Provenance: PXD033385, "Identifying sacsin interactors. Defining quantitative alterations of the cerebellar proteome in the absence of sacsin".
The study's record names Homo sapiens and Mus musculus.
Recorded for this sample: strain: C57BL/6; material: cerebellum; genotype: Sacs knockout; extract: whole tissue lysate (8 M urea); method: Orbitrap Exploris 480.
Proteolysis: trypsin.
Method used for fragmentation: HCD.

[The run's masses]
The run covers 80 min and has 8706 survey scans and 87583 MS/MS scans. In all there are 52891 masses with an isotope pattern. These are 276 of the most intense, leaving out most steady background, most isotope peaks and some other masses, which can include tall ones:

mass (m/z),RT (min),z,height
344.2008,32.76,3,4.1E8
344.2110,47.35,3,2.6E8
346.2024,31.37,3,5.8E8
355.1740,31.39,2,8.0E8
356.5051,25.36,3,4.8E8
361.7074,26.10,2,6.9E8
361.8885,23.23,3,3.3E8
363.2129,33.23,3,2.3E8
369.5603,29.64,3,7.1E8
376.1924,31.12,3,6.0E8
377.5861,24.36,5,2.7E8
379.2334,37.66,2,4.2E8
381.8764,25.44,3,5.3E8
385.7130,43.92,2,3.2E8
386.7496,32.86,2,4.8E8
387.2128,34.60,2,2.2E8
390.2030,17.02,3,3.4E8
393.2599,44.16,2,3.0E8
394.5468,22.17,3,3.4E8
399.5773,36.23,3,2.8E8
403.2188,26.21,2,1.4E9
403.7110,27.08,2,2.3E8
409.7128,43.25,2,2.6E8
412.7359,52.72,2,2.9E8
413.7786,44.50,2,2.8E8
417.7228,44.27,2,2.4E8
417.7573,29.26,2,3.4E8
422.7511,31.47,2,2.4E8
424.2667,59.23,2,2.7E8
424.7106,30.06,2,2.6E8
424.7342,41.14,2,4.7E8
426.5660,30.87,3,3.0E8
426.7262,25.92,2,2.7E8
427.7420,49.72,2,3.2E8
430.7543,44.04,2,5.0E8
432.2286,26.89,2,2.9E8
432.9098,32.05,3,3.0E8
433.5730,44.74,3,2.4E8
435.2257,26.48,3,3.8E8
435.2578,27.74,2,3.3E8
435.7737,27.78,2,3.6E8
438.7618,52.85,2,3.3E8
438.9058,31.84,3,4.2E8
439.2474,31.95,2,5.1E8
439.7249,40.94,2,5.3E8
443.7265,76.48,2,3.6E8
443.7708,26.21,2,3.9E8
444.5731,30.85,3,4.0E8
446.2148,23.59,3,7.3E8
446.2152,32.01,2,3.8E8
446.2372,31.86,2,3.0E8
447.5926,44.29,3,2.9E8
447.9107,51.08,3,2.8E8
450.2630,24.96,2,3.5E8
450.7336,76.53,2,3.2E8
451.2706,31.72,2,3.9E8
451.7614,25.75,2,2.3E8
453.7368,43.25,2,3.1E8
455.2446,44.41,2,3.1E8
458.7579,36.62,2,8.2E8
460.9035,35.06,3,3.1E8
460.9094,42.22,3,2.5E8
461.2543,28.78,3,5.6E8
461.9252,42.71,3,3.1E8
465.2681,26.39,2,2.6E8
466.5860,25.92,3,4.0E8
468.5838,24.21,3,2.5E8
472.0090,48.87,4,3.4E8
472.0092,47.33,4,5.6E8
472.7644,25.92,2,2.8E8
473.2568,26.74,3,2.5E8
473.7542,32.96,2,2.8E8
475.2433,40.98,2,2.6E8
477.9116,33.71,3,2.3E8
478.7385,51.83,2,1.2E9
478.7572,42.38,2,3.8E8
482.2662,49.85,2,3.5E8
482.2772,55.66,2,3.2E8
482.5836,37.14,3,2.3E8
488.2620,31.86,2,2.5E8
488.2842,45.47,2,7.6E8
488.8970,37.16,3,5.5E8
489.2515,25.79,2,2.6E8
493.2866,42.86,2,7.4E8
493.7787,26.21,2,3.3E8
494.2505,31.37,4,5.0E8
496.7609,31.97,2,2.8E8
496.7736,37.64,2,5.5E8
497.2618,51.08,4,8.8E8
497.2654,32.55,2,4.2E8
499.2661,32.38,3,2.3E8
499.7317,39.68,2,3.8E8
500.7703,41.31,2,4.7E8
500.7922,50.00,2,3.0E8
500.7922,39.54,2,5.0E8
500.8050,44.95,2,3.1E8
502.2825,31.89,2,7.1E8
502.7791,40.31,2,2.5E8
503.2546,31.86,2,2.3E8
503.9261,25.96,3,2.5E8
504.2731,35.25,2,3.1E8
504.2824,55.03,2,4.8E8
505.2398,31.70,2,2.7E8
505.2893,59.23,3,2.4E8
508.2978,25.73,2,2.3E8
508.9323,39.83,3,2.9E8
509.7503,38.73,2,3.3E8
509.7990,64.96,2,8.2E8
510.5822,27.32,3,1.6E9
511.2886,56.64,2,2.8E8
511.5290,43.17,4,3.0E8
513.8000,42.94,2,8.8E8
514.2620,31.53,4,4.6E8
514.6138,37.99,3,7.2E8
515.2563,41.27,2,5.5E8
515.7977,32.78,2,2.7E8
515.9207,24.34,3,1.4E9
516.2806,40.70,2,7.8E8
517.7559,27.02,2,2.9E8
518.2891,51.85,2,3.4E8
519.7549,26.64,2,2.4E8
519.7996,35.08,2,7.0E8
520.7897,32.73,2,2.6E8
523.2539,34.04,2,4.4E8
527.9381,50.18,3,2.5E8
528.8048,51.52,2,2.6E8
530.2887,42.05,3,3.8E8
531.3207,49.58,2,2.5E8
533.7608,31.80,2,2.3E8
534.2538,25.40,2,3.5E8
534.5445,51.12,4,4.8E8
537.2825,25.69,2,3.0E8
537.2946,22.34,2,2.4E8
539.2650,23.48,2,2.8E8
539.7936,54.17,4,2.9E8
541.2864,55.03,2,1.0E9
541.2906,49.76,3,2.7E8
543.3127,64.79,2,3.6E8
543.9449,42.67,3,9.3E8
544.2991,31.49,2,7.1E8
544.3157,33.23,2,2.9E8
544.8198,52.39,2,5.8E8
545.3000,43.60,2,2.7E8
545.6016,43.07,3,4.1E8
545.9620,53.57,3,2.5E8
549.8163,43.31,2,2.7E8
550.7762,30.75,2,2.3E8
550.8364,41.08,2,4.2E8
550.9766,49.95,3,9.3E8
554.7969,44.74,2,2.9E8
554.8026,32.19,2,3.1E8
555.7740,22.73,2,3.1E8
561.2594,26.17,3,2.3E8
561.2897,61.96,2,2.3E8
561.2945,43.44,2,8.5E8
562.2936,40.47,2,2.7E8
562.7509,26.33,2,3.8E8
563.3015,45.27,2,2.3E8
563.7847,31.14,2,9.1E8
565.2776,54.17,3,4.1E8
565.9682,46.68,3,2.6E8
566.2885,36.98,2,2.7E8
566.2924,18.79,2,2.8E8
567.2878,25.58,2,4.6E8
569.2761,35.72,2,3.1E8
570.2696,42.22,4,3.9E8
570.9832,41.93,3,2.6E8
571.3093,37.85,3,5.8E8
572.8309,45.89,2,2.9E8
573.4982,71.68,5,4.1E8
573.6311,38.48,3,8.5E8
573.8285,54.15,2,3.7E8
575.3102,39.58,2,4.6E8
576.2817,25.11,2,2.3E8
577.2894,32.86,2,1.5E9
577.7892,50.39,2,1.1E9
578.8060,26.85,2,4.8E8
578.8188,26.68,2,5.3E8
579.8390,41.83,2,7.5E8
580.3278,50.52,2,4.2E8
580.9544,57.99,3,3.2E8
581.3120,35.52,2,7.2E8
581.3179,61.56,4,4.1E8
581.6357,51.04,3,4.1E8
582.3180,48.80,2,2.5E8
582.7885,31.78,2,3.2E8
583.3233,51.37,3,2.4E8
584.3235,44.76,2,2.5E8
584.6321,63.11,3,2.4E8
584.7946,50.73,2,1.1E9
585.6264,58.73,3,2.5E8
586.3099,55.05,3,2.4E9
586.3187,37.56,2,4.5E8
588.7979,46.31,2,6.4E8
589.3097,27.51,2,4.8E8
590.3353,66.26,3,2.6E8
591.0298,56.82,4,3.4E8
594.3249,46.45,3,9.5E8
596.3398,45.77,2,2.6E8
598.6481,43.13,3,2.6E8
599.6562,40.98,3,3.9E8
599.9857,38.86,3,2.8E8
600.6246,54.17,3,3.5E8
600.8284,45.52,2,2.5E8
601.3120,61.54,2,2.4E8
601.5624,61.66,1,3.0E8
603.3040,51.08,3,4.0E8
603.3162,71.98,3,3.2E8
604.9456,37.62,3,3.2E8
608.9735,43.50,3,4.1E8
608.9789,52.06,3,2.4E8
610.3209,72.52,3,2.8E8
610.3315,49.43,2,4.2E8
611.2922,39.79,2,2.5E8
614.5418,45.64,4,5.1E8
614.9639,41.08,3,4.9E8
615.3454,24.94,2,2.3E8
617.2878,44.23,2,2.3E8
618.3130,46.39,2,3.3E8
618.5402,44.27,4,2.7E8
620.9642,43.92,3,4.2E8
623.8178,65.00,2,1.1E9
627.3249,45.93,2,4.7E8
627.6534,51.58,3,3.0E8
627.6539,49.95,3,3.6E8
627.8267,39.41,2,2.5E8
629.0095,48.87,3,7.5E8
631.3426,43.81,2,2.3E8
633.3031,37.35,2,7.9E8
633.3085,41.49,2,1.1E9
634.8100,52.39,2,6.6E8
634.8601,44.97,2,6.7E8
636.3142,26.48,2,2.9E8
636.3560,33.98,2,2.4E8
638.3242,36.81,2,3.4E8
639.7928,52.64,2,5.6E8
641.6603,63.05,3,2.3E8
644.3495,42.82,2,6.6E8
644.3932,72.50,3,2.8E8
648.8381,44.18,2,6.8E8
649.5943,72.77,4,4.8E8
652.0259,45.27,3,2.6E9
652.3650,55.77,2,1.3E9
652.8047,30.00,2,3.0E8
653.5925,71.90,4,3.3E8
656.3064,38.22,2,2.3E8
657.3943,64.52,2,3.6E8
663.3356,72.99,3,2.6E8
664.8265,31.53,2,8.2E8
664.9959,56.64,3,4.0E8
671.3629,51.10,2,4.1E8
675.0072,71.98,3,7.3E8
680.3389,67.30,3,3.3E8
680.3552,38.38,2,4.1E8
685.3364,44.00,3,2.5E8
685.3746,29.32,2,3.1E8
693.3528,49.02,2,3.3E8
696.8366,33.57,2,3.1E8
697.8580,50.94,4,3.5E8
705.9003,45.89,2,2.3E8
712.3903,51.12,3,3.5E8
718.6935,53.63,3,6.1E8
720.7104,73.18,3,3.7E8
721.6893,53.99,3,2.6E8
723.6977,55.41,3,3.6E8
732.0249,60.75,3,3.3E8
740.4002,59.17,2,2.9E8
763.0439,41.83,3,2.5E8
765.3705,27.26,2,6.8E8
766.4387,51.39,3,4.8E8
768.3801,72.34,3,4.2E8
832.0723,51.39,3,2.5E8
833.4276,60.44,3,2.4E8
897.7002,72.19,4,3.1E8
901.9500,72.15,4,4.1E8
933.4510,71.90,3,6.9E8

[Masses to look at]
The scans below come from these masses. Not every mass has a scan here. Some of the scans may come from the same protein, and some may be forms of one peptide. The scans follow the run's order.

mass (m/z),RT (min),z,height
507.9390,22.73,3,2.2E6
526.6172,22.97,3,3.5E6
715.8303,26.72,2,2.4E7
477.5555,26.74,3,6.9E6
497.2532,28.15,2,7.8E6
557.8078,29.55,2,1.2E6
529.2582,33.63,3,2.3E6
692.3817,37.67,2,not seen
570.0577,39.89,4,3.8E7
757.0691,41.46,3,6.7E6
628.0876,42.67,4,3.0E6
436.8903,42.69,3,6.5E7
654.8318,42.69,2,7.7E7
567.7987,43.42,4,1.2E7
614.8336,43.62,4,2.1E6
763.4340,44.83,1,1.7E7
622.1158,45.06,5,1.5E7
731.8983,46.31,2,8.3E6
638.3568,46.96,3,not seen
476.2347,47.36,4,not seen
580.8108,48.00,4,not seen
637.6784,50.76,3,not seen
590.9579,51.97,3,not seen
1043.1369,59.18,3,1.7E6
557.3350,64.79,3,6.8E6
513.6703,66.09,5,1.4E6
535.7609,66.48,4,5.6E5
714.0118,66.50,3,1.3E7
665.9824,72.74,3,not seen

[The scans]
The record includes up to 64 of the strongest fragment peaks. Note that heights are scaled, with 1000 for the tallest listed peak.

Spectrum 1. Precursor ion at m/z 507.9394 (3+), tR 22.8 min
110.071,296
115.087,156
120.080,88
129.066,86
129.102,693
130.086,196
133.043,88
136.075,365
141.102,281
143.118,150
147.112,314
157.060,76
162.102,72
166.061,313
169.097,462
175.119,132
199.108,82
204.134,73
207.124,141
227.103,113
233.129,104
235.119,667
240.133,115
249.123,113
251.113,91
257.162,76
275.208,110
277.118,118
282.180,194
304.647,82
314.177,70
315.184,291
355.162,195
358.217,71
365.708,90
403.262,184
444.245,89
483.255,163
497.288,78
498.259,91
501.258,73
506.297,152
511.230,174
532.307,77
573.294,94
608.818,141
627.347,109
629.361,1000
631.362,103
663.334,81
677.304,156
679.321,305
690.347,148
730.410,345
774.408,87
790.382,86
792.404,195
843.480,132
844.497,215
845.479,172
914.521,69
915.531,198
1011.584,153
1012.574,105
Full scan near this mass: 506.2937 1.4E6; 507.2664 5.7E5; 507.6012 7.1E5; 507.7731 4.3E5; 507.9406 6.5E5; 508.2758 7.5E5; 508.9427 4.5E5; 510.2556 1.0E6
Explained peaks: 147.112 is y1 +K, 275.208 is y2 +K, 403.262 is y3 +Q, 532.307 is y4 +E, 629.361 is y5 +P, 315.184 is y5++, 730.410 is y6 +T, 365.708 is y6++, 843.480 is y7 +L, 914.521 is y8 +A, 1011.584 is y9 +P, 506.297 is y9++, 679.321 is b6, 792.404 is b7 +L, 129.102 is y1-H2O, 130.086 is y1-NH3, 497.288 is y9-H2O++, 627.347 is y11-H2O++, 282.180 is int(PAL), 355.162 is int(PEQ), 483.255 is int(PEQK), 136.075 is imm(Y)
Top candidate: SYPYPALTPEQKK
Match probability: 0.90
Runners-up: none found

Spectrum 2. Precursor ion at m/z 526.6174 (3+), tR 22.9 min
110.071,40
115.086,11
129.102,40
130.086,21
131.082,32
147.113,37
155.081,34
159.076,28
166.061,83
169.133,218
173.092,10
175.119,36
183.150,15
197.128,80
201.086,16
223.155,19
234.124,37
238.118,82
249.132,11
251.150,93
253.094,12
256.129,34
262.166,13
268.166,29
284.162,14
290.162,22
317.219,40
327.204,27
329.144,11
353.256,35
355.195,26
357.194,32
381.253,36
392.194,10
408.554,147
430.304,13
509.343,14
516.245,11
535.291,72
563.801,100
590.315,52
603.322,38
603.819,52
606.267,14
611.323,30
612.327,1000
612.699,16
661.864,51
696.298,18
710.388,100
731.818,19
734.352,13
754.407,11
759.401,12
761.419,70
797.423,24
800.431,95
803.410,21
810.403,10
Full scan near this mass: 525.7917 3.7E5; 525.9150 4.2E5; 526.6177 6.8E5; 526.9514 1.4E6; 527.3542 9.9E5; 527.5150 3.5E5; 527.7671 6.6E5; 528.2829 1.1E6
Explained peaks: 175.119 is y1 +R, 535.291 is y10++, 563.801 is y11++ +G, 612.327 is y12++ +P, 661.864 is y13++ +V, 710.388 is y14++ +P, 159.076 is b2 +AS, 256.129 is b3 +P, 355.195 is b4 +V, 797.423 is y7-NH3, 603.322 is y12-H2O++, 603.819 is y12-NH3++, 238.118 is b3-H2O, 131.082 is a2, 327.204 is a4, 155.081 is int(PG), 169.133 is int(PV-CO), 197.128 is int(PV), 284.162 is int(SPV)
Top candidate: ASPVPGPGTPTRTPSR
Match probability: 0.90
Runners-up: none found

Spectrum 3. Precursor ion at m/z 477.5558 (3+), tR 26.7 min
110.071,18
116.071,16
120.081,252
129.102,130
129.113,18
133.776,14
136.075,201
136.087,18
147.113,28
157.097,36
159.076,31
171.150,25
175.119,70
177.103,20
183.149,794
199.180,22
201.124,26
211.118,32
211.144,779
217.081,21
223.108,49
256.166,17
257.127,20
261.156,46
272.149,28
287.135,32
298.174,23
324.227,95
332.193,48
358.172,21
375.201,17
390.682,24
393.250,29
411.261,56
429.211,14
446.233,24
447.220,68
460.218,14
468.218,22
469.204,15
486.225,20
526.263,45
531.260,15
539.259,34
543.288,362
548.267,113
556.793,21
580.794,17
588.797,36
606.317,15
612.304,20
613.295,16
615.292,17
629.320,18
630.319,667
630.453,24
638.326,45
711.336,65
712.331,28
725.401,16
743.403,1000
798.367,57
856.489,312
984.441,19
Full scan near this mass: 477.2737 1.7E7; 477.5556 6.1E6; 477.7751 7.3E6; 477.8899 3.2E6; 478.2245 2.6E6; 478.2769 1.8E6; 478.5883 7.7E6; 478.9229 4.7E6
Explained peaks: 147.113 is y1 +K, 261.156 is y2 +N, 332.193 is y3 +A, 447.220 is y4 +D, 548.267 is y5 +T, 711.336 is y6 +Y, 798.367 is y7 +S, 159.076 is b2 +TG, 287.135 is b3 +Q, 358.172 is b4 +A, 429.211 is b5 +A, 984.441 is b10, 129.102 is y1-H2O, 390.682 is y7-H2O++, 468.218 is b6-H2O, 469.204 is b6-NH3, 615.292 is b7-H2O, 120.081 is imm(F), 136.075 is imm(Y)
Top candidate: TGQAAGFSYTDANK
Match probability: 0.99
Runners-up: none found

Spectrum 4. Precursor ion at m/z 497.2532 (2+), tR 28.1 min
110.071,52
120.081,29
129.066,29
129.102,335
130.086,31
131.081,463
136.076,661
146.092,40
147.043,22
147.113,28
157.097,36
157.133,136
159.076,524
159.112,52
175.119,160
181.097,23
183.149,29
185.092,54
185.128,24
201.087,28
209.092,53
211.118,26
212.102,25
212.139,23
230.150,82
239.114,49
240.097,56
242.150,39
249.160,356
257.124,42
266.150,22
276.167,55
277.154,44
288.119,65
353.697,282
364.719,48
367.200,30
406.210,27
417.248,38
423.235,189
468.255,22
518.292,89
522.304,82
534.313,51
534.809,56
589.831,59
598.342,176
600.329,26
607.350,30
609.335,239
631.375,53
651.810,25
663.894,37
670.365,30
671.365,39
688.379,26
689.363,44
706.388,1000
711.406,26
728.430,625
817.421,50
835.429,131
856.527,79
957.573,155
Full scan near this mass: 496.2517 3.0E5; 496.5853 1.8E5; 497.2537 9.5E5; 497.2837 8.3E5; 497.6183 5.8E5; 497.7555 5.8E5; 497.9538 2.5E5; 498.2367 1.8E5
Explained peaks: 175.119 is y1 +R, 276.167 is y2 +T, 423.235 is y3 +F, 522.304 is y4 +V, 609.335 is y5 +S, 706.388 is y6 +P, 353.697 is y6++, 835.429 is y7 +E, 159.076 is b2 +SA, 288.119 is b3 +E, 406.210 is y3-NH3, 688.379 is y6-H2O, 689.363 is y6-NH3, 817.421 is y7-H2O, 131.081 is a2, 157.097 is int(PS-CO), 185.092 is int(PS), 201.087 is int(AE), 120.081 is imm(F)
Top candidate: SAEPSVFTR
Match probability: 0.99
Runners-up: none found

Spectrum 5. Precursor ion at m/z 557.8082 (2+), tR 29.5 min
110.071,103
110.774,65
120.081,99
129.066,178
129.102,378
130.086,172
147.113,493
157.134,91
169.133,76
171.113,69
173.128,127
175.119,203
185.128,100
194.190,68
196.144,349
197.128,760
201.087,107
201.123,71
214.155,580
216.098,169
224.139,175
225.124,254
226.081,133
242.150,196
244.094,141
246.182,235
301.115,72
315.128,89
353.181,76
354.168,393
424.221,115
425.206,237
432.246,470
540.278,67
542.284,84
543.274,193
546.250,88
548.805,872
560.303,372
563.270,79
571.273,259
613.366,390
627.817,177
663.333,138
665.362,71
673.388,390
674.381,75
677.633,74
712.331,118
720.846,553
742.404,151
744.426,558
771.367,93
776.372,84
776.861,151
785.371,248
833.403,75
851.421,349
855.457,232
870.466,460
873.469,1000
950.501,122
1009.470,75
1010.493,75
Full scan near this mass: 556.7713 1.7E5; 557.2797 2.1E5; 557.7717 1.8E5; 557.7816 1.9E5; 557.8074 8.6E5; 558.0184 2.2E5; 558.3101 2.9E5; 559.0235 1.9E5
Explained peaks: 147.113 is y1 +K, 246.182 is y2 +V, 432.246 is y4 +GE, 560.303 is y5 +Q, 673.388 is y6 +L, 744.426 is y7 +A, 873.469 is y8 +E, 242.150 is b2 +QI, 129.102 is y1-H2O, 130.086 is y1-NH3, 543.274 is y5-NH3, 855.457 is y8-H2O, 224.139 is b2-H2O, 225.124 is b2-NH3, 353.181 is b3-H2O, 354.168 is b3-NH3, 424.221 is b4-H2O, 425.206 is b4-NH3, 665.362 is b6-H2O, 851.421 is b8-H2O, 950.501 is b9-H2O, 214.155 is a2, 548.805 is precursor-H2O++, 157.134 is int(AL-CO), 185.128 is int(AL), 201.087 is int(EA), 315.128 is int(QGE)
Top candidate: QIEALQGEVK
Match probability: 0.99
Runners-up: none found

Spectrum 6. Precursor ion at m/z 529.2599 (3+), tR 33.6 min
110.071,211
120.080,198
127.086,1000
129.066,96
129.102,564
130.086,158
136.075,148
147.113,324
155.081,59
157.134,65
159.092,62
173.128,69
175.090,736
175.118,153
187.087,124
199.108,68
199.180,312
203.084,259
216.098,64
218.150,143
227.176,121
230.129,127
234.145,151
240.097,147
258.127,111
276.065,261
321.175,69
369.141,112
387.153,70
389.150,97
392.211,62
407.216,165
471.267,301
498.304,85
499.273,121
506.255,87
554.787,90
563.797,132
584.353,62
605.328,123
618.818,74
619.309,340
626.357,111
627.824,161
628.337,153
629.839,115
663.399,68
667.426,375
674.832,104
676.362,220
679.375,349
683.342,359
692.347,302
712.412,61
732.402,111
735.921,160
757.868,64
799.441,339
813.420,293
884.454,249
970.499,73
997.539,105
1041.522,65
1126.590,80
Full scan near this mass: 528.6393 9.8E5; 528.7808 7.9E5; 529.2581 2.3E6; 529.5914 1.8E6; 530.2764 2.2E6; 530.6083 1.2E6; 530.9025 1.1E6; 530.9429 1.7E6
Explained peaks: 147.113 is y1 +K, 234.145 is y2 +S, 321.175 is y3 +S, 392.211 is y4 +A, 506.255 is y5 +N, 605.328 is y6 +V, 676.362 is y7 +A, 813.420 is y8 +H, 407.216 is y8++, 884.454 is y9 +A, 997.539 is y10 +L, 499.273 is y10++, 1126.590 is y11 +E, 563.797 is y11++, 627.824 is y12++ +Q, 692.347 is y13++ +E, 757.868 is y14++ +M, 203.084 is b2 +AM, 129.102 is y1-H2O, 130.086 is y1-NH3, 554.787 is y11-H2O++, 618.818 is y12-H2O++, 619.309 is y12-NH3++, 683.342 is y13-H2O++, 175.090 is a2, 369.141 is int(EQE-H2O), 387.153 is int(EQE), 389.150 is int(MEQ), 110.071 is imm(H)
Top candidate: AMEQELAHAVNASSK
Match probability: 0.99
Runners-up: none found

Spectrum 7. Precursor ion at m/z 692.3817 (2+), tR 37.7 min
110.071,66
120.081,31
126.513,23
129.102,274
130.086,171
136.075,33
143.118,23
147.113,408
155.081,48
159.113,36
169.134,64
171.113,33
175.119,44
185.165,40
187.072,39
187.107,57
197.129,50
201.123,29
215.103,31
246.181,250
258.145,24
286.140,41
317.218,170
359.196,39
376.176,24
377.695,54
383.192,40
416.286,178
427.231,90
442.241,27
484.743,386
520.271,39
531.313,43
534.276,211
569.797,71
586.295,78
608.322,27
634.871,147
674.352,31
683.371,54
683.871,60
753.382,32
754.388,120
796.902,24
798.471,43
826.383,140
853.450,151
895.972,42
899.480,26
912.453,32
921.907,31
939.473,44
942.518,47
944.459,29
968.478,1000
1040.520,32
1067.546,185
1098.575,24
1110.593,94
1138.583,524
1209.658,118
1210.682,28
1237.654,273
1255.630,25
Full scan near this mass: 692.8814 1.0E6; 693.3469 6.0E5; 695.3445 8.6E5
Explained peaks: 147.113 is y1 +K, 246.181 is y2 +V, 317.218 is y3 +A, 416.286 is y4 +V, 531.313 is y5 +D, 798.471 is y8 +PAV, 942.518 is y10 +GS, 634.871 is y13++ +AVR, 187.072 is b2 +DA, 286.140 is b3 +V, 442.241 is b4 +R, 586.295 is b6 +GS, 754.388 is b8 +PA, 377.695 is b8++, 853.450 is b9 +V, 427.231 is b9++, 968.478 is b10 +D, 484.743 is b10++, 1067.546 is b11 +V, 534.276 is b11++, 1138.583 is b12 +A, 569.797 is b12++, 1237.654 is b13 +V, 129.102 is y1-H2O, 130.086 is y1-NH3, 258.145 is a3, 1110.593 is a12, 1209.658 is a13, 683.371 is precursor-H2O++, 683.871 is precursor-NH3++, 143.118 is int(AV-CO), 171.113 is int(AV), 187.107 is int(VD-CO), 215.103 is int(VD), 383.192 is int(PAVD)
Top candidate: DAVRGSPAVDVAVK
Match probability: 0.99
Runners-up: none found

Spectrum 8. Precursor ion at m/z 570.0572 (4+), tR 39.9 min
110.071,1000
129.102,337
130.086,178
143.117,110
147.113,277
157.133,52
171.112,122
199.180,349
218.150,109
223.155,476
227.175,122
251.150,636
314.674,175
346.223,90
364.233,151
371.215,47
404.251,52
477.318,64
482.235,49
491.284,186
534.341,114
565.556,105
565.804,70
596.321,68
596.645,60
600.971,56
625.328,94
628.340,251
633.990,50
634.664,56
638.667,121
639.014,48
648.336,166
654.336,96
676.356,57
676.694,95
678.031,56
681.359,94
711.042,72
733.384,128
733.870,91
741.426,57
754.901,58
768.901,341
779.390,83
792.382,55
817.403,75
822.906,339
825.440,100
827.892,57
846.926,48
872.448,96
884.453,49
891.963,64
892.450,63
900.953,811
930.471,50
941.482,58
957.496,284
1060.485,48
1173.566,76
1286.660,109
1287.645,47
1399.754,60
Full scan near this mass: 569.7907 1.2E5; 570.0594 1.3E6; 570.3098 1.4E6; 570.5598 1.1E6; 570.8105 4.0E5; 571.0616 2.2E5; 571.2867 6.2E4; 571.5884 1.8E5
Explained peaks: 147.113 is y1 +K, 218.150 is y2 +A, 404.251 is y4 +SV, 491.284 is y5 +S, 628.340 is y6 +H, 314.674 is y6++, 741.426 is y7 +I, 371.215 is y7++, 779.390 is y15++, 822.906 is y16++ +S, 872.448 is y17++ +V, 900.953 is y18++ +G, 600.971 is y18+++, 957.496 is y19++ +I, 638.667 is y19+++, 676.356 is y20+++ +I, 251.150 is b2 +HL, 364.233 is b3 +I, 477.318 is b4 +I, 534.341 is b5 +G, 733.384 is b14++, 768.901 is b15++ +A, 825.440 is b16++ +I, 596.321 is b17+++ +H, 625.328 is b18+++ +S, 654.336 is b19+++ +S, 711.042 is b21+++ +VA, 129.102 is y1-H2O, 130.086 is y1-NH3, 892.450 is y18-NH3++, 346.223 is b3-H2O, 223.155 is a2, 565.556 is precursor-H2O++++, 565.804 is precursor-NH3++++, 143.117 is int(IG-CO), 171.112 is int(IG), 199.180 is int(LI-CO), 227.175 is int(LI), 110.071 is imm(H), 676.694 is y20+++ M+1
Top candidate: HLIIGVSSDRGLC(cam)GAIHSSVAK
Match probability: 0.99
Runners-up: none found

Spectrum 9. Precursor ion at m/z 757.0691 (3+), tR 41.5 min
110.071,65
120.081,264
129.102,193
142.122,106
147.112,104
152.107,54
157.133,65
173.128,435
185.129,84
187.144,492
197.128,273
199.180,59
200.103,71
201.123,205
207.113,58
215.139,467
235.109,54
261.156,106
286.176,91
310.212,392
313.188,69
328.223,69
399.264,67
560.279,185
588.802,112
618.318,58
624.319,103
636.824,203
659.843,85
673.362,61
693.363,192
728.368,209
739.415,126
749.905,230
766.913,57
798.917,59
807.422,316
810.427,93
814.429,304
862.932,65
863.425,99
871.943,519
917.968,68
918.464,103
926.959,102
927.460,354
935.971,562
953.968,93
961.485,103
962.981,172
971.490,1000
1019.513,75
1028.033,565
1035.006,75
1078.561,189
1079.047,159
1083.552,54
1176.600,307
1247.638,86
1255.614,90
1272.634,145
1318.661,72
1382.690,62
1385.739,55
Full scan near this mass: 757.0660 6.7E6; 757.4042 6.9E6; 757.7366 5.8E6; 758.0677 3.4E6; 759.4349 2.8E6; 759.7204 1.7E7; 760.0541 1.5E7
Explained peaks: 147.112 is y1 +K, 261.156 is y2 +N, 560.279 is y5 +GNQ, 673.362 is y6 +I, 1272.634 is y11, 636.824 is y11++, 693.363 is y12++ +I, 749.905 is y13++ +L, 807.422 is y14++ +D, 871.943 is y15++ +E, 935.971 is y16++ +Q, 971.490 is y17++ +A, 1028.033 is y18++ +L, 1078.561 is y19++ +T, 215.139 is b2 +LT, 328.223 is b3 +L, 399.264 is b4 +A, 798.917 is b14++, 129.102 is y1-H2O, 1255.614 is y11-NH3, 862.932 is y15-H2O++, 863.425 is y15-NH3++, 926.959 is y16-H2O++, 927.460 is y16-NH3++, 962.981 is y17-NH3++, 1019.513 is y18-NH3++, 197.128 is b2-H2O, 310.212 is b3-H2O, 187.144 is a2, 157.133 is int(LA-CO), 173.128 is int(IS-CO), 185.129 is int(LA), 200.103 is int(AQ), 201.123 is int(IS), 286.176 is int(TLA), 313.188 is int(LAQ)
Top candidate: LTLAQEDLISNRNQIGNQNK
Match probability: 0.99
Runners-up: none found

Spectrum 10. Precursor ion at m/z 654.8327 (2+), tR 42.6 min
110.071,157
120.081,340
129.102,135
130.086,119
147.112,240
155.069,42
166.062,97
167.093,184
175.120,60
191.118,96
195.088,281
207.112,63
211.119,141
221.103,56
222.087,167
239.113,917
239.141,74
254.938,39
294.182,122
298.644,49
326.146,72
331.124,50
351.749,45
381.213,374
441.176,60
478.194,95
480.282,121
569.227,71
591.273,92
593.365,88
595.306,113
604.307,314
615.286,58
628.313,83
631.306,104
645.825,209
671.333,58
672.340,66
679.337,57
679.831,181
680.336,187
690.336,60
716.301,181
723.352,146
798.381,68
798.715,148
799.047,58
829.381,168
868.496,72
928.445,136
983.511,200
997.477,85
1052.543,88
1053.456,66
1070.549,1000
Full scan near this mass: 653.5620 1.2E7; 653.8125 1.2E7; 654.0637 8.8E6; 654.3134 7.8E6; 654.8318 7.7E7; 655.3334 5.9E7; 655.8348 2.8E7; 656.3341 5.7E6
Explained peaks: 147.112 is y1 +K, 294.182 is y2 +F, 381.213 is y3 +S, 480.282 is y4 +V, 593.365 is y5 +L, 868.496 is y7 +QF, 983.511 is y8 +D, 1070.549 is y9 +S, 604.307 is y10++ +H, 239.113 is b2 +TH, 326.146 is b3 +S, 441.176 is b4 +D, 569.227 is b5 +Q, 716.301 is b6 +F, 829.381 is b7 +L, 928.445 is b8 +V, 129.102 is y1-H2O, 130.086 is y1-NH3, 1052.543 is y9-H2O, 595.306 is y10-H2O++, 221.103 is b2-H2O, 997.477 is b9-H2O, 211.119 is a2, 645.825 is precursor-H2O++, 331.124 is int(SDQ), 478.194 is int(SDQF), 110.071 is imm(H), 120.081 is imm(F)
Top candidate: THSDQFLVSFK
Match probability: 0.99
Runners-up: none found

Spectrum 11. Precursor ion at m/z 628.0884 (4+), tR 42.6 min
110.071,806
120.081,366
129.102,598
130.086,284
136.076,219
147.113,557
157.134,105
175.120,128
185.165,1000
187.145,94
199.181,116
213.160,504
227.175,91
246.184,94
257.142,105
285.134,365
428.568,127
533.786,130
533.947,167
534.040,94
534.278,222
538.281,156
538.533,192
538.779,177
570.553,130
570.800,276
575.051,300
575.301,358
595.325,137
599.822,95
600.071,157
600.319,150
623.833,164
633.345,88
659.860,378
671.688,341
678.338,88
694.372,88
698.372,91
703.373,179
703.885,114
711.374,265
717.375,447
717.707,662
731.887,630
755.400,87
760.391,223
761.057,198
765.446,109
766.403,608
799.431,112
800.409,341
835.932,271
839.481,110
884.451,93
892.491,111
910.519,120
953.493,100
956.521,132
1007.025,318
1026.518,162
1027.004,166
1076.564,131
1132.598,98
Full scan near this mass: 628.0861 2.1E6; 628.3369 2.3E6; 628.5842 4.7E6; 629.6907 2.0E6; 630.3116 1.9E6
Explained peaks: 147.113 is y1 +K, 246.184 is y2 +V, 659.860 is y12++, 703.373 is y13++ +S, 731.887 is y14++ +G, 800.409 is y15++ +H, 533.947 is y15+++, 835.932 is y16++ +A, 892.491 is y17++ +L, 595.325 is y17+++, 956.521 is y18++ +Q, 1007.025 is y19++ +T, 671.688 is y19+++, 538.281 is y20++++ +H, 766.403 is y21+++ +F, 575.051 is y21++++, 799.431 is y22+++ +V, 599.822 is y22++++, 213.160 is b2 +LV, 839.481 is b7, 910.519 is b8 +A, 717.375 is b20+++, 1132.598 is b21++ +N, 755.400 is b21+++, 129.102 is y1-H2O, 130.086 is y1-NH3, 694.372 is y13-H2O++, 185.165 is a2, 623.833 is precursor-NH3++++, 257.142 is int(FH-CO), 285.134 is int(FH), 110.071 is imm(H), 120.081 is imm(F), 534.278 is y15+++ M+1, 538.533 is y20++++ M+1, 538.779 is y20++++ M+2, 575.301 is y21++++ M+1, 600.071 is y22++++ M+1, 600.319 is y22++++ M+2, 717.707 is b20+++ M+1
Top candidate: LVFHTQLAHGSPTGRIEGFTNVK
Match probability: 0.99
Runners-up: none found

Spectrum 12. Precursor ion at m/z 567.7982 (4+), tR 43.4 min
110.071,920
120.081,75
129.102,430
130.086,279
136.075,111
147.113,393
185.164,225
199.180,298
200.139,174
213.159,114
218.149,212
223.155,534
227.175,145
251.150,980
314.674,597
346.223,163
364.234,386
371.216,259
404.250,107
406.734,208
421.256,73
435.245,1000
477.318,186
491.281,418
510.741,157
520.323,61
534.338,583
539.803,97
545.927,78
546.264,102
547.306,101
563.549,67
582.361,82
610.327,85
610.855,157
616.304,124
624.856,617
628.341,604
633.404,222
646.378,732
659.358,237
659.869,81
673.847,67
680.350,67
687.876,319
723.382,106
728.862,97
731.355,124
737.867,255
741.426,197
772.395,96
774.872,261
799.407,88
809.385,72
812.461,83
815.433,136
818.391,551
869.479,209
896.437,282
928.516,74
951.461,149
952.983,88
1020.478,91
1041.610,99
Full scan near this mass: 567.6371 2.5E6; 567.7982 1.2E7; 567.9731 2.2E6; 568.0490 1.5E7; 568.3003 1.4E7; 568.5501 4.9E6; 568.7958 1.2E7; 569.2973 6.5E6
Relative to scan 8, this peptide measures about 9.04 Da lighter. The peaks in common include scan 8's y1, y2, y4, y5, y6, y6++, y7 and y7++. Shifted by that mass, divided by the ion's charge: scan 8's b14++ to 728.862, y15++ to 774.872, y16++ to 818.391, y18++ to 896.437, y19++ to 952.983.
Explained peaks: 147.113 is y1 +K, 218.149 is y2 +A, 404.250 is y4 +SV, 491.281 is y5 +S, 628.341 is y6 +H, 314.674 is y6++, 741.426 is y7 +I, 371.216 is y7++, 812.461 is y8 +A, 406.734 is y8++, 869.479 is y9 +G, 435.245 is y9++, 1020.478 is y10 +C(triox), 510.741 is y10++, 673.847 is y13++ +RGL, 731.355 is y14++ +D, 774.872 is y15++ +S, 818.391 is y16++ +S, 545.927 is y16+++, 896.437 is y18++ +GV, 952.983 is y19++ +I, 251.150 is b2 +HL, 364.234 is b3 +I, 477.318 is b4 +I, 534.338 is b5 +G, 633.404 is b6 +V, 539.803 is b10++, 624.856 is b12++ +GL, 728.862 is b14++ +C(triox)G, 129.102 is y1-H2O, 130.086 is y1-NH3, 200.139 is y2-H2O, 610.327 is y6-H2O, 809.385 is y16-H2O++, 346.223 is b3-H2O, 223.155 is a2, 199.180 is int(LI-CO), 227.175 is int(LI), 110.071 is imm(H), 546.264 is y16+++ M+1
Top candidate: HLIIGVSSDRGLC(triox)GAIHSSVAK
Match probability: 0.90
Runners-up: none found

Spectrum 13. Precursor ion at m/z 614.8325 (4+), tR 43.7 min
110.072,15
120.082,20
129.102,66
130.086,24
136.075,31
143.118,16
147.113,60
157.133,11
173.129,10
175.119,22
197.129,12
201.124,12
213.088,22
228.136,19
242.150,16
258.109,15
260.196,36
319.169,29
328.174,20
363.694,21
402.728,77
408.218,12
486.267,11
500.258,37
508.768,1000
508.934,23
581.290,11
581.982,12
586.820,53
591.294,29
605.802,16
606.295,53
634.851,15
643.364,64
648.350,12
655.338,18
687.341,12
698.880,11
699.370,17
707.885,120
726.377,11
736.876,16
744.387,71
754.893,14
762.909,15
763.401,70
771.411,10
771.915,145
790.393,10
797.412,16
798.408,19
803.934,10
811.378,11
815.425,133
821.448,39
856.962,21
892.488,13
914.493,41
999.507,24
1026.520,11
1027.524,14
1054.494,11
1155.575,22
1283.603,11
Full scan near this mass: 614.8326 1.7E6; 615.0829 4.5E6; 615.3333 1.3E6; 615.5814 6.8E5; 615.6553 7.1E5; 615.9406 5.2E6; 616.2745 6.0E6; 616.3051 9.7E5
Explained peaks: 147.113 is y1 +K, 260.196 is y2 +I, 586.820 is y10++, 643.364 is y11++ +L, 707.885 is y12++ +E, 771.915 is y13++ +Q, 821.448 is y14++ +V, 856.962 is y15++ +A, 892.488 is y16++ +A, 744.387 is b7, 815.425 is b8 +A, 408.218 is b8++, 914.493 is b9 +V, 129.102 is y1-H2O, 130.086 is y1-NH3, 634.851 is y11-NH3++, 698.880 is y12-H2O++, 699.370 is y12-NH3++, 762.909 is y13-H2O++, 763.401 is y13-NH3++, 655.338 is b6-H2O, 328.174 is b6-H2O++, 726.377 is b7-H2O, 363.694 is b7-H2O++, 797.412 is b8-H2O, 1026.520 is b19-NH3++, 242.150 is int(AAV)
Top candidate: KLDNTTAAVQELGRENQSLQIK
Match probability: 0.90
Runners-up: none found

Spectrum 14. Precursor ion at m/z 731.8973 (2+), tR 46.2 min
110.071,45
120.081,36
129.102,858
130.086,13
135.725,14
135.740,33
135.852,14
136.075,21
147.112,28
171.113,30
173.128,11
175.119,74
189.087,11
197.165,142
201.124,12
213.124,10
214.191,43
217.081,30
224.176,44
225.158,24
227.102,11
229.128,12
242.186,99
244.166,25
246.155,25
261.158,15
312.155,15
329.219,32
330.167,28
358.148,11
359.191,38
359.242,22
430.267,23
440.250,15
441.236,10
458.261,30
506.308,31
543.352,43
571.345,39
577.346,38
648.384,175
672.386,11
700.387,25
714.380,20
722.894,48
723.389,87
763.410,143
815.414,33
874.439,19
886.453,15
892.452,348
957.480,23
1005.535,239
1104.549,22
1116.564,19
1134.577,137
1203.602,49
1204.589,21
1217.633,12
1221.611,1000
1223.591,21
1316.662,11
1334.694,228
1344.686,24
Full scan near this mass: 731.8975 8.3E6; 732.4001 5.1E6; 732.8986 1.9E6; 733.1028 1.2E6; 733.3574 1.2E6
Explained peaks: 175.119 is y1 +R, 246.155 is y2 +A, 359.242 is y3 +L, 506.308 is y4 +F, 577.346 is y5 +A, 648.384 is y6 +A, 763.410 is y7 +D, 892.452 is y8 +E, 1005.535 is y9 +I, 1134.577 is y10 +E, 1221.611 is y11 +S, 1334.694 is y12 +I, 242.186 is b2 +KI, 329.219 is b3 +S, 458.261 is b4 +E, 571.345 is b5 +I, 700.387 is b6 +E, 815.414 is b7 +D, 886.453 is b8 +A, 957.480 is b9 +A, 1104.549 is b10 +F, 1217.633 is b11 +L, 229.128 is y2-NH3, 874.439 is y8-H2O, 1116.564 is y10-H2O, 1203.602 is y11-H2O, 1204.589 is y11-NH3, 224.176 is b2-H2O, 225.158 is b2-NH3, 440.250 is b4-H2O, 441.236 is b4-NH3, 214.191 is a2, 430.267 is a4, 543.352 is a5, 722.894 is precursor-H2O++, 723.389 is precursor-NH3++, 173.128 is int(IS-CO), 189.087 is int(SE-CO), 201.124 is int(IS), 217.081 is int(SE), 261.158 is int(FL), 312.155 is int(ISE-H2O), 330.167 is int(ISE), 120.081 is imm(F)
Top candidate: KISEIEDAAFLAR
Match probability: 0.99
Runners-up: none found

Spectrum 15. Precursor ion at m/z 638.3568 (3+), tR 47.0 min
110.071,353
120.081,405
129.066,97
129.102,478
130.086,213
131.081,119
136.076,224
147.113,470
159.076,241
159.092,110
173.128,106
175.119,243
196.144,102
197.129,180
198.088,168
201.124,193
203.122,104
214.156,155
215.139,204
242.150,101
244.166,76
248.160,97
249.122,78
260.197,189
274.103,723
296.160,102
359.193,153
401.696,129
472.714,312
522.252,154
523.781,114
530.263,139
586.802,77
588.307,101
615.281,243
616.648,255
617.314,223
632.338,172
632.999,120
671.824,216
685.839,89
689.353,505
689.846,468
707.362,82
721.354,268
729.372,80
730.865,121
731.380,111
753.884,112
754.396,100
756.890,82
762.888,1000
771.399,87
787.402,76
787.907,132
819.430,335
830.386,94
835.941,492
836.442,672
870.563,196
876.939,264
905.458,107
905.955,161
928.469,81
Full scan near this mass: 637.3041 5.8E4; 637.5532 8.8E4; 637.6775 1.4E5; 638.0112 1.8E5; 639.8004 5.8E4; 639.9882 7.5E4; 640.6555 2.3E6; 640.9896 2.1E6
Explained peaks: 147.113 is y1 +K, 260.197 is y2 +L, 870.563 is y8, 830.386 is b8, 472.714 is b9++ +N, 522.252 is b10++ +V, 615.281 is b12++ +AD, 671.824 is b13++ +L, 721.354 is b14++ +V, 129.102 is y1-H2O, 130.086 is y1-NH3, 110.071 is imm(H)
Top candidate: KGTM(ox)TTGHNVADLVVILK
Match probability: 0.90
Runners-up: none found

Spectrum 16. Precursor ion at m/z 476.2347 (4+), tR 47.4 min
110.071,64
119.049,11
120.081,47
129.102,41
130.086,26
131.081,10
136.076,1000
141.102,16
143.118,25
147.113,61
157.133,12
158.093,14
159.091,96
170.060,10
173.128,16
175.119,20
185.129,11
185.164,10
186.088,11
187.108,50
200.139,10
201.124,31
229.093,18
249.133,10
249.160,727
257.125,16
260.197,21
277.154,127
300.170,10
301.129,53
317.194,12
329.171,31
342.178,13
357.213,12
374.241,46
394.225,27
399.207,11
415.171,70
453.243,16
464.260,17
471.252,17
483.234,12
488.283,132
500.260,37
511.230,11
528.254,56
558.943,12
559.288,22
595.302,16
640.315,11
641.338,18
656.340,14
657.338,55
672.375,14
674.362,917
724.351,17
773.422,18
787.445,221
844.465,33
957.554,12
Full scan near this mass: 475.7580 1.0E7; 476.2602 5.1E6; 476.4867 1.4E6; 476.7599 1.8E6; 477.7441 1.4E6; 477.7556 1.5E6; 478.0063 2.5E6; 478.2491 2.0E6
Explained peaks: 175.119 is y1 +R, 317.194 is y3 +AA, 464.260 is y4 +F, 595.302 is y5 +M, 724.351 is y6 +E, 399.207 is b6++, 158.093 is y1-NH3, 300.170 is y3-NH3, 201.124 is a2, 110.071 is imm(H), 120.081 is imm(F)
Top candidate: DLHRQFPFHEMFAAR
Match probability: 0.90
Runners-up: none found
Another precursor seems to contribute: YLWNNIK (2+), giving 147.113 is y1, 260.197 is y2, 277.154 is b2, 374.241 is y3, 488.283 is y4, 674.362 is y5, 787.445 is y6

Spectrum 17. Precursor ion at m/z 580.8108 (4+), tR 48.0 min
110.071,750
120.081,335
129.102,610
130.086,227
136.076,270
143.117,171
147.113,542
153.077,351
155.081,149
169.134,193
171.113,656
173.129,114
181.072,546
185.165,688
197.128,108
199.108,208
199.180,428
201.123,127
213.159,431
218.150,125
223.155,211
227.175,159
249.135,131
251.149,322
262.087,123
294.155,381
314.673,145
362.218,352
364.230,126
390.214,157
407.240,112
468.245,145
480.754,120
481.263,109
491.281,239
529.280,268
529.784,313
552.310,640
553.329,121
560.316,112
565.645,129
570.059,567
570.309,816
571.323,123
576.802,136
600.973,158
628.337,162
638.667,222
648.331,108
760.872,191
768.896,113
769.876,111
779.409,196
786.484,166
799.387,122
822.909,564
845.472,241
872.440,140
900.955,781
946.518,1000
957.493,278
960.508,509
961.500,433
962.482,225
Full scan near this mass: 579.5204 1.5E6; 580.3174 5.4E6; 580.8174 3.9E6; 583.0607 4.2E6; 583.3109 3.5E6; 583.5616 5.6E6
Compared with scan 8, the neutral mass is about 43.01 Da heavier. The peaks in common include that scan's y6, y6++, y16++, y17++, y18++, y18+++, y19++ and y19+++. Moved by the same mass: that scan's b3 to 407.240.
Explained peaks: 147.113 is y1 +K, 218.150 is y2 +A, 491.281 is y5 +SSV, 628.337 is y6 +H, 314.673 is y6++, 822.909 is y16++, 872.440 is y17++ +V, 900.955 is y18++ +G, 600.973 is y18+++, 957.493 is y19++ +I, 638.667 is y19+++, 181.072 is b1 +(carb)-H, 294.155 is b2 +L, 407.240 is b3 +I, 129.102 is y1-H2O, 130.086 is y1-NH3, 201.123 is y2-NH3, 153.077 is a1, 110.071 is imm(H)
Top candidate: (carb)-HLIIGVSSDRGLC(cam)GAIHSSVAK
Match probability: 0.90
Runners-up: none found

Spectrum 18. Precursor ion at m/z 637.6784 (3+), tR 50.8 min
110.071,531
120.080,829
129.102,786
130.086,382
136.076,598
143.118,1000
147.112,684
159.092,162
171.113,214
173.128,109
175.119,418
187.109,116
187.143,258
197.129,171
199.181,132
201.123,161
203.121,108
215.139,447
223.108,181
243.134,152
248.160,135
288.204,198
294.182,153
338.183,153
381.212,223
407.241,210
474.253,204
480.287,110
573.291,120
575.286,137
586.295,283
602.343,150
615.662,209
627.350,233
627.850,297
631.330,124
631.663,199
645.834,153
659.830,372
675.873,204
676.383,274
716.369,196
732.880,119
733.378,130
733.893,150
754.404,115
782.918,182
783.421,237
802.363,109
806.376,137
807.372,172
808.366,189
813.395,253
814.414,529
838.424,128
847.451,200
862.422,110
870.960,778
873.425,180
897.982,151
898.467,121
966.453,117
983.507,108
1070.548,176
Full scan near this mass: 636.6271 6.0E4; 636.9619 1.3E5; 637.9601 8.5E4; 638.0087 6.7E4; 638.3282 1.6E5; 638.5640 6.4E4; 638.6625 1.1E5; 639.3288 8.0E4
Compared with scan 10, the neutral mass is about 602.36 Da heavier. The peaks in common include that scan's y1, y2, y3, y4, y8 and y9.
Explained peaks: 147.112 is y1 +K, 294.182 is y2 +F, 381.212 is y3 +S, 480.287 is y4 +V, 983.507 is y8, 1070.548 is y9 +S, 732.880 is y12++ +RTH, 814.414 is y13++ +Y, 870.960 is y14++ +L, 171.113 is b2 +GI, 586.295 is b10++, 659.830 is b11++ +F, 716.369 is b12++ +L, 129.102 is y1-H2O, 130.086 is y1-NH3, 645.834 is y11-H2O++, 143.118 is a2, 631.663 is precursor-H2O+++, 187.109 is int(VS), 110.071 is imm(H), 120.080 is imm(F), 136.076 is imm(Y), 733.378 is y12++ M+1
Top candidate: GILYRTHSDQFLVSFK
Match probability: 0.90
Runners-up: none found

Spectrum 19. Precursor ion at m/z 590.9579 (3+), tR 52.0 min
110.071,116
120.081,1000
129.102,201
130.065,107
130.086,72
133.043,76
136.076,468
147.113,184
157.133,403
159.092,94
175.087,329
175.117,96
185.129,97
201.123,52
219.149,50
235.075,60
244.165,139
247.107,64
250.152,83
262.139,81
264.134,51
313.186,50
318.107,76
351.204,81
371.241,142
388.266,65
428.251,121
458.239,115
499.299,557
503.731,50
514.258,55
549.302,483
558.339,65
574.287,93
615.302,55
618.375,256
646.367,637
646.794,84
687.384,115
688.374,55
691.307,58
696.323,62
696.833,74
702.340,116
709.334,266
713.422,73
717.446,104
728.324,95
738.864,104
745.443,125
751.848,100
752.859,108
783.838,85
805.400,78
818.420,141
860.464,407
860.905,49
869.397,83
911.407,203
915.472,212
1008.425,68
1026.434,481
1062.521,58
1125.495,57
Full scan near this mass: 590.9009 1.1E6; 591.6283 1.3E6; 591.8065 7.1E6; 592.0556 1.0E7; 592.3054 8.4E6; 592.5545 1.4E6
Explained peaks: 147.113 is y1 +K, 351.204 is y3 +GF, 549.302 is y5 +PT, 709.334 is y6 +C(cam), 911.407 is y7 +W(ox), 1026.434 is y8 +D, 1125.495 is y9 +V, 371.241 is b3 +RTI, 499.299 is b4 +Q, 250.152 is b4++, 646.367 is b5 +F, 745.443 is b6 +V, 860.464 is b7 +D, 129.102 is y1-H2O, 130.086 is y1-NH3, 1008.425 is y8-H2O, 618.375 is a5, 318.107 is int(DW(ox)), 120.081 is imm(F), 133.043 is imm(C(cam)), 159.092 is imm(W)
Top candidate: RTIQFVDW(ox)C(cam)PTGFK
Match probability: 0.90
Runners-up: none found

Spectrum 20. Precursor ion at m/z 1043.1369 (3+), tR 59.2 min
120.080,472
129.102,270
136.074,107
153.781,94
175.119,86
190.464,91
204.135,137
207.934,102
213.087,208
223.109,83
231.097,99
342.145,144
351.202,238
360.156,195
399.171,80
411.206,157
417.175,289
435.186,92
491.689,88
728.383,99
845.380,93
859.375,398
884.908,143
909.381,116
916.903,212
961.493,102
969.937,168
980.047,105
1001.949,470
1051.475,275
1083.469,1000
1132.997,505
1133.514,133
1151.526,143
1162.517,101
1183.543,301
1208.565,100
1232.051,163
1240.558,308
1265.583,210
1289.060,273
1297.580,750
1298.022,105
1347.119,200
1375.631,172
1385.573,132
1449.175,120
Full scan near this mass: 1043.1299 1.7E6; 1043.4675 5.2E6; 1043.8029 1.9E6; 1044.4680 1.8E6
Explained peaks: 204.135 is y2 +GK, 351.202 is y3 +F, 859.375 is y15++, 916.903 is y16++ +D, 1001.949 is y18++ +GI, 1083.469 is y19++ +Y, 1132.997 is y20++ +V, 1183.543 is y21++ +T, 1240.558 is y22++ +N, 1297.580 is y23++ +N, 1347.119 is y24++ +V, 1375.631 is y25++ +G, 1449.175 is y26++ +F, 231.097 is b2 +ET, 435.186 is b4 +FG, 129.102 is y1-H2O, 1051.475 is y19-CH4SO++, 1208.565 is y22-CH4SO++, 1232.051 is y22-NH3++, 1265.583 is y23-CH4SO++, 1289.060 is y23-NH3++, 213.087 is b2-H2O, 360.156 is b3-H2O, 417.175 is b4-H2O, 845.380 is b8-H2O, 120.080 is imm(F), 136.074 is imm(Y)
Top candidate: ETFGVNNTVYGIDAM(ox)NPSSRDDFTEFGK
Match probability: 0.90
Runners-up: none found

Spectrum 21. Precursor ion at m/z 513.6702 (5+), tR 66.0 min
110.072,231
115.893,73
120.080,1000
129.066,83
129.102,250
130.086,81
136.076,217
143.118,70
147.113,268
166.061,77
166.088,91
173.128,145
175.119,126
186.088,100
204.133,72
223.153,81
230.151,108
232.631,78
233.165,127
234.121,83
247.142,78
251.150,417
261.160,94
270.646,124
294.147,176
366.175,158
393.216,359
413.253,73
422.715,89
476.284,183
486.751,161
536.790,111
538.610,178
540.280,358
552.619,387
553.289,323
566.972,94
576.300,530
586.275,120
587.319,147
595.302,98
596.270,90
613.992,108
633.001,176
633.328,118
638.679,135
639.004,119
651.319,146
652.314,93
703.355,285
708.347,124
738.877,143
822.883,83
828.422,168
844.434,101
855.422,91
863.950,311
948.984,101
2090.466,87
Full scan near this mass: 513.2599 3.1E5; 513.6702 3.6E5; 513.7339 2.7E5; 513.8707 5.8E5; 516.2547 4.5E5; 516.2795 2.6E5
Explained peaks: 147.113 is y1 +K, 294.147 is y2 +M(ox), 393.216 is y3 +V, 540.280 is y4 +F, 270.646 is y4++, 251.150 is b2 +LH, 366.175 is b3 +D, 844.434 is b7, 422.715 is b7++, 486.751 is b8++ +Q, 828.422 is b14++, 552.619 is b14+++, 863.950 is b15++ +A, 576.300 is b15+++, 613.992 is b16+++ +L, 948.984 is b17++ +G, 633.001 is b17+++, 129.102 is y1-H2O, 130.086 is y1-NH3, 230.151 is y2-CH4SO, 476.284 is y4-CH4SO, 651.319 is y5-NH3, 708.347 is y6-NH3, 703.355 is y12-NH3++, 738.877 is y13-NH3++, 855.422 is b15-NH3++, 223.153 is a2, 186.088 is int(GQ), 247.142 is int(FV), 110.072 is imm(H), 120.080 is imm(F)
Top candidate: LHDVELHQVAERVEALGQFVM(ox)K
Match probability: 0.99
Runners-up: none found

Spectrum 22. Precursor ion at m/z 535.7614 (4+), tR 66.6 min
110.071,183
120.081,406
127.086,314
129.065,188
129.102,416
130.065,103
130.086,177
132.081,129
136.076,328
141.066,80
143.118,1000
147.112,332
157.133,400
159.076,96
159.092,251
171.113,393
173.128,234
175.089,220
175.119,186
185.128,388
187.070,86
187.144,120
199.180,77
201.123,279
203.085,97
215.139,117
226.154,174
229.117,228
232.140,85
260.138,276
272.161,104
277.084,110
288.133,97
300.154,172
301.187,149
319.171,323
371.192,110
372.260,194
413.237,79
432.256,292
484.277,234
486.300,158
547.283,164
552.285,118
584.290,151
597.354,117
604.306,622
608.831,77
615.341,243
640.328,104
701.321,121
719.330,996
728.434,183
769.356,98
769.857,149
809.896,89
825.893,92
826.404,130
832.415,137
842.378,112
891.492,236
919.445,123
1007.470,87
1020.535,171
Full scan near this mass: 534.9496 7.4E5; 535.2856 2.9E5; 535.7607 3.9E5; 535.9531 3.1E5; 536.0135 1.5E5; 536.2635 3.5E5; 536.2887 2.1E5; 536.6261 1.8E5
Explained peaks: 147.112 is y1 +K, 372.260 is y3 +PK, 486.300 is y4 +N, 615.341 is y5 +E, 728.434 is y6 +L, 891.492 is y7 +Y, 1020.535 is y8 +E, 584.290 is y9++ +M(ox), 171.113 is b2 +GI, 272.161 is b3 +T, 129.102 is y1-H2O, 130.086 is y1-NH3, 552.285 is y9-CH4SO++, 842.378 is b8-H2O, 143.118 is a2, 136.076 is imm(Y), 159.092 is imm(W)
Top candidate: GITWGEDTLM(ox)EYLENPKK
Match probability: 0.99
Runners-up: none found

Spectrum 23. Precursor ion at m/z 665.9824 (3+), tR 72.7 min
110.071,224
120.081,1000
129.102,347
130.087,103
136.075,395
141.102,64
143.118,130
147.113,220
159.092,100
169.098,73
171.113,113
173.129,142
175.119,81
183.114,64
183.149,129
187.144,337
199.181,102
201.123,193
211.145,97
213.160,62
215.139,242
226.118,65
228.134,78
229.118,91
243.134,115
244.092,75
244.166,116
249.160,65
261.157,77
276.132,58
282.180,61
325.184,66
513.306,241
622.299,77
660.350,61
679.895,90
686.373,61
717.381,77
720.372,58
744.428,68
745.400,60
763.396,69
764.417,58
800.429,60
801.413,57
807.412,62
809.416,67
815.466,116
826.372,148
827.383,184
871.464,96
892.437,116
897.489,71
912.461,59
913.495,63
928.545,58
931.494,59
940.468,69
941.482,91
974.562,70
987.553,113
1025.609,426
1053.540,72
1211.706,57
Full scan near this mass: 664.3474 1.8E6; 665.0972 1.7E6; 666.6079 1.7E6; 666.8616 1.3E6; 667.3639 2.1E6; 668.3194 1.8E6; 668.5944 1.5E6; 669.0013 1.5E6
Explained peaks: 147.113 is y1 +K, 244.166 is y2 +P, 763.396 is y6, 892.437 is y7 +E, 171.113 is b2 +GI, 129.102 is y1-H2O, 130.087 is y1-NH3, 143.118 is a2, 136.075 is imm(Y), 159.092 is imm(W)
Top candidate: GITWGEDTLMEYLENPK
Match probability: 0.90
Runners-up: none found

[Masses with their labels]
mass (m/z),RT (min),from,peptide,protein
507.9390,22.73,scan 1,SYPYPALTPEQKK,a variant or close relative of Aldoa
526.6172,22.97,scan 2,ASPVPGPGTPTRTPSR,Tbc1d10b
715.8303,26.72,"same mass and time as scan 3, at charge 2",TGQAAGFSYTDANK,Cycs
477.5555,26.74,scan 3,TGQAAGFSYTDANK,Cycs
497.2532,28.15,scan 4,SAEPSVFTR,Gria4
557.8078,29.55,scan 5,QIEALQGEVK,Eea1
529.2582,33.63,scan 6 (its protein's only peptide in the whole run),AMEQELAHAVNASSK,Dgkd (rests on one peptide)
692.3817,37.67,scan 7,DAVRGSPAVDVAVK,Ttr
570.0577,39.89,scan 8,HLIIGVSSDRGLC(cam)GAIHSSVAK,Atp5f1c
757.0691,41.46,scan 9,LTLAQEDLISNRNQIGNQNK,Eea1
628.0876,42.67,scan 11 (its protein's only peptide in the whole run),LVFHTQLAHGSPTGRIEGFTNVK,Gipc1 (rests on one peptide)
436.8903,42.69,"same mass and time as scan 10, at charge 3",THSDQFLVSFK,Atp5f1c
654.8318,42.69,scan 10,THSDQFLVSFK,Atp5f1c
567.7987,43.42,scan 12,HLIIGVSSDRGLC(triox)GAIHSSVAK,Atp5f1c
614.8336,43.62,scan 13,KLDNTTAAVQELGRENQSLQIK,Eea1
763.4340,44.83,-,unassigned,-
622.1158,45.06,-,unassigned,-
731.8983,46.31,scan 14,KISEIEDAAFLAR,Erlin2
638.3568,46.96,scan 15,KGTM(ox)TTGHNVADLVVILK,Ilf2
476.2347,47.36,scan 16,DLHRQFPFHEMFAAR,Tbc1d10b
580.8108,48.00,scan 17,(carb)-HLIIGVSSDRGLC(cam)GAIHSSVAK,Atp5f1c
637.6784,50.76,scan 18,GILYRTHSDQFLVSFK,Atp5f1c
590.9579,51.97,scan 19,RTIQFVDW(ox)C(cam)PTGFK,Tuba1a (or a close relative)
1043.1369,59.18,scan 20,ETFGVNNTVYGIDAM(ox)NPSSRDDFTEFGK,Eif3j1 (or a close relative)
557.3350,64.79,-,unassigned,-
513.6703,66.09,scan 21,LHDVELHQVAERVEALGQFVM(ox)K,Gnb5
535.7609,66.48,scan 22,GITWGEDTLM(ox)EYLENPKK,Cycs
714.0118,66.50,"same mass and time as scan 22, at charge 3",GITWGEDTLM(ox)EYLENPKK,Cycs
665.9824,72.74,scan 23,GITWGEDTLMEYLENPK,Cycs

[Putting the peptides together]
- Scans 2 and 16: 2 peptides of TBC1 domain family member 10B (Tbc1d10b, Q8BHL3). These scans cover residues 128-143 and 392-406 of its 798 residues.
- Scans 3, 22 and 23: 3 peptides of Cytochrome c, somatic (Cycs, P62897). These scans cover residues 41-54 and 57-74 of its 105 residues.
- Scans 5, 9 and 13: 3 peptides of Early endosome antigen 1 (Eea1, Q8BL66). These scans cover residues 974-983, 1056-1075 and 1319-1340 of its 1411 residues.
- Scans 8, 10, 12, 17 and 18: 3 peptides of ATP synthase F(1) complex subunit gamma, mitochondrial (Atp5f1c, Q91VR2). These scans cover residues 91-112 and 139-154 of its 298 residues.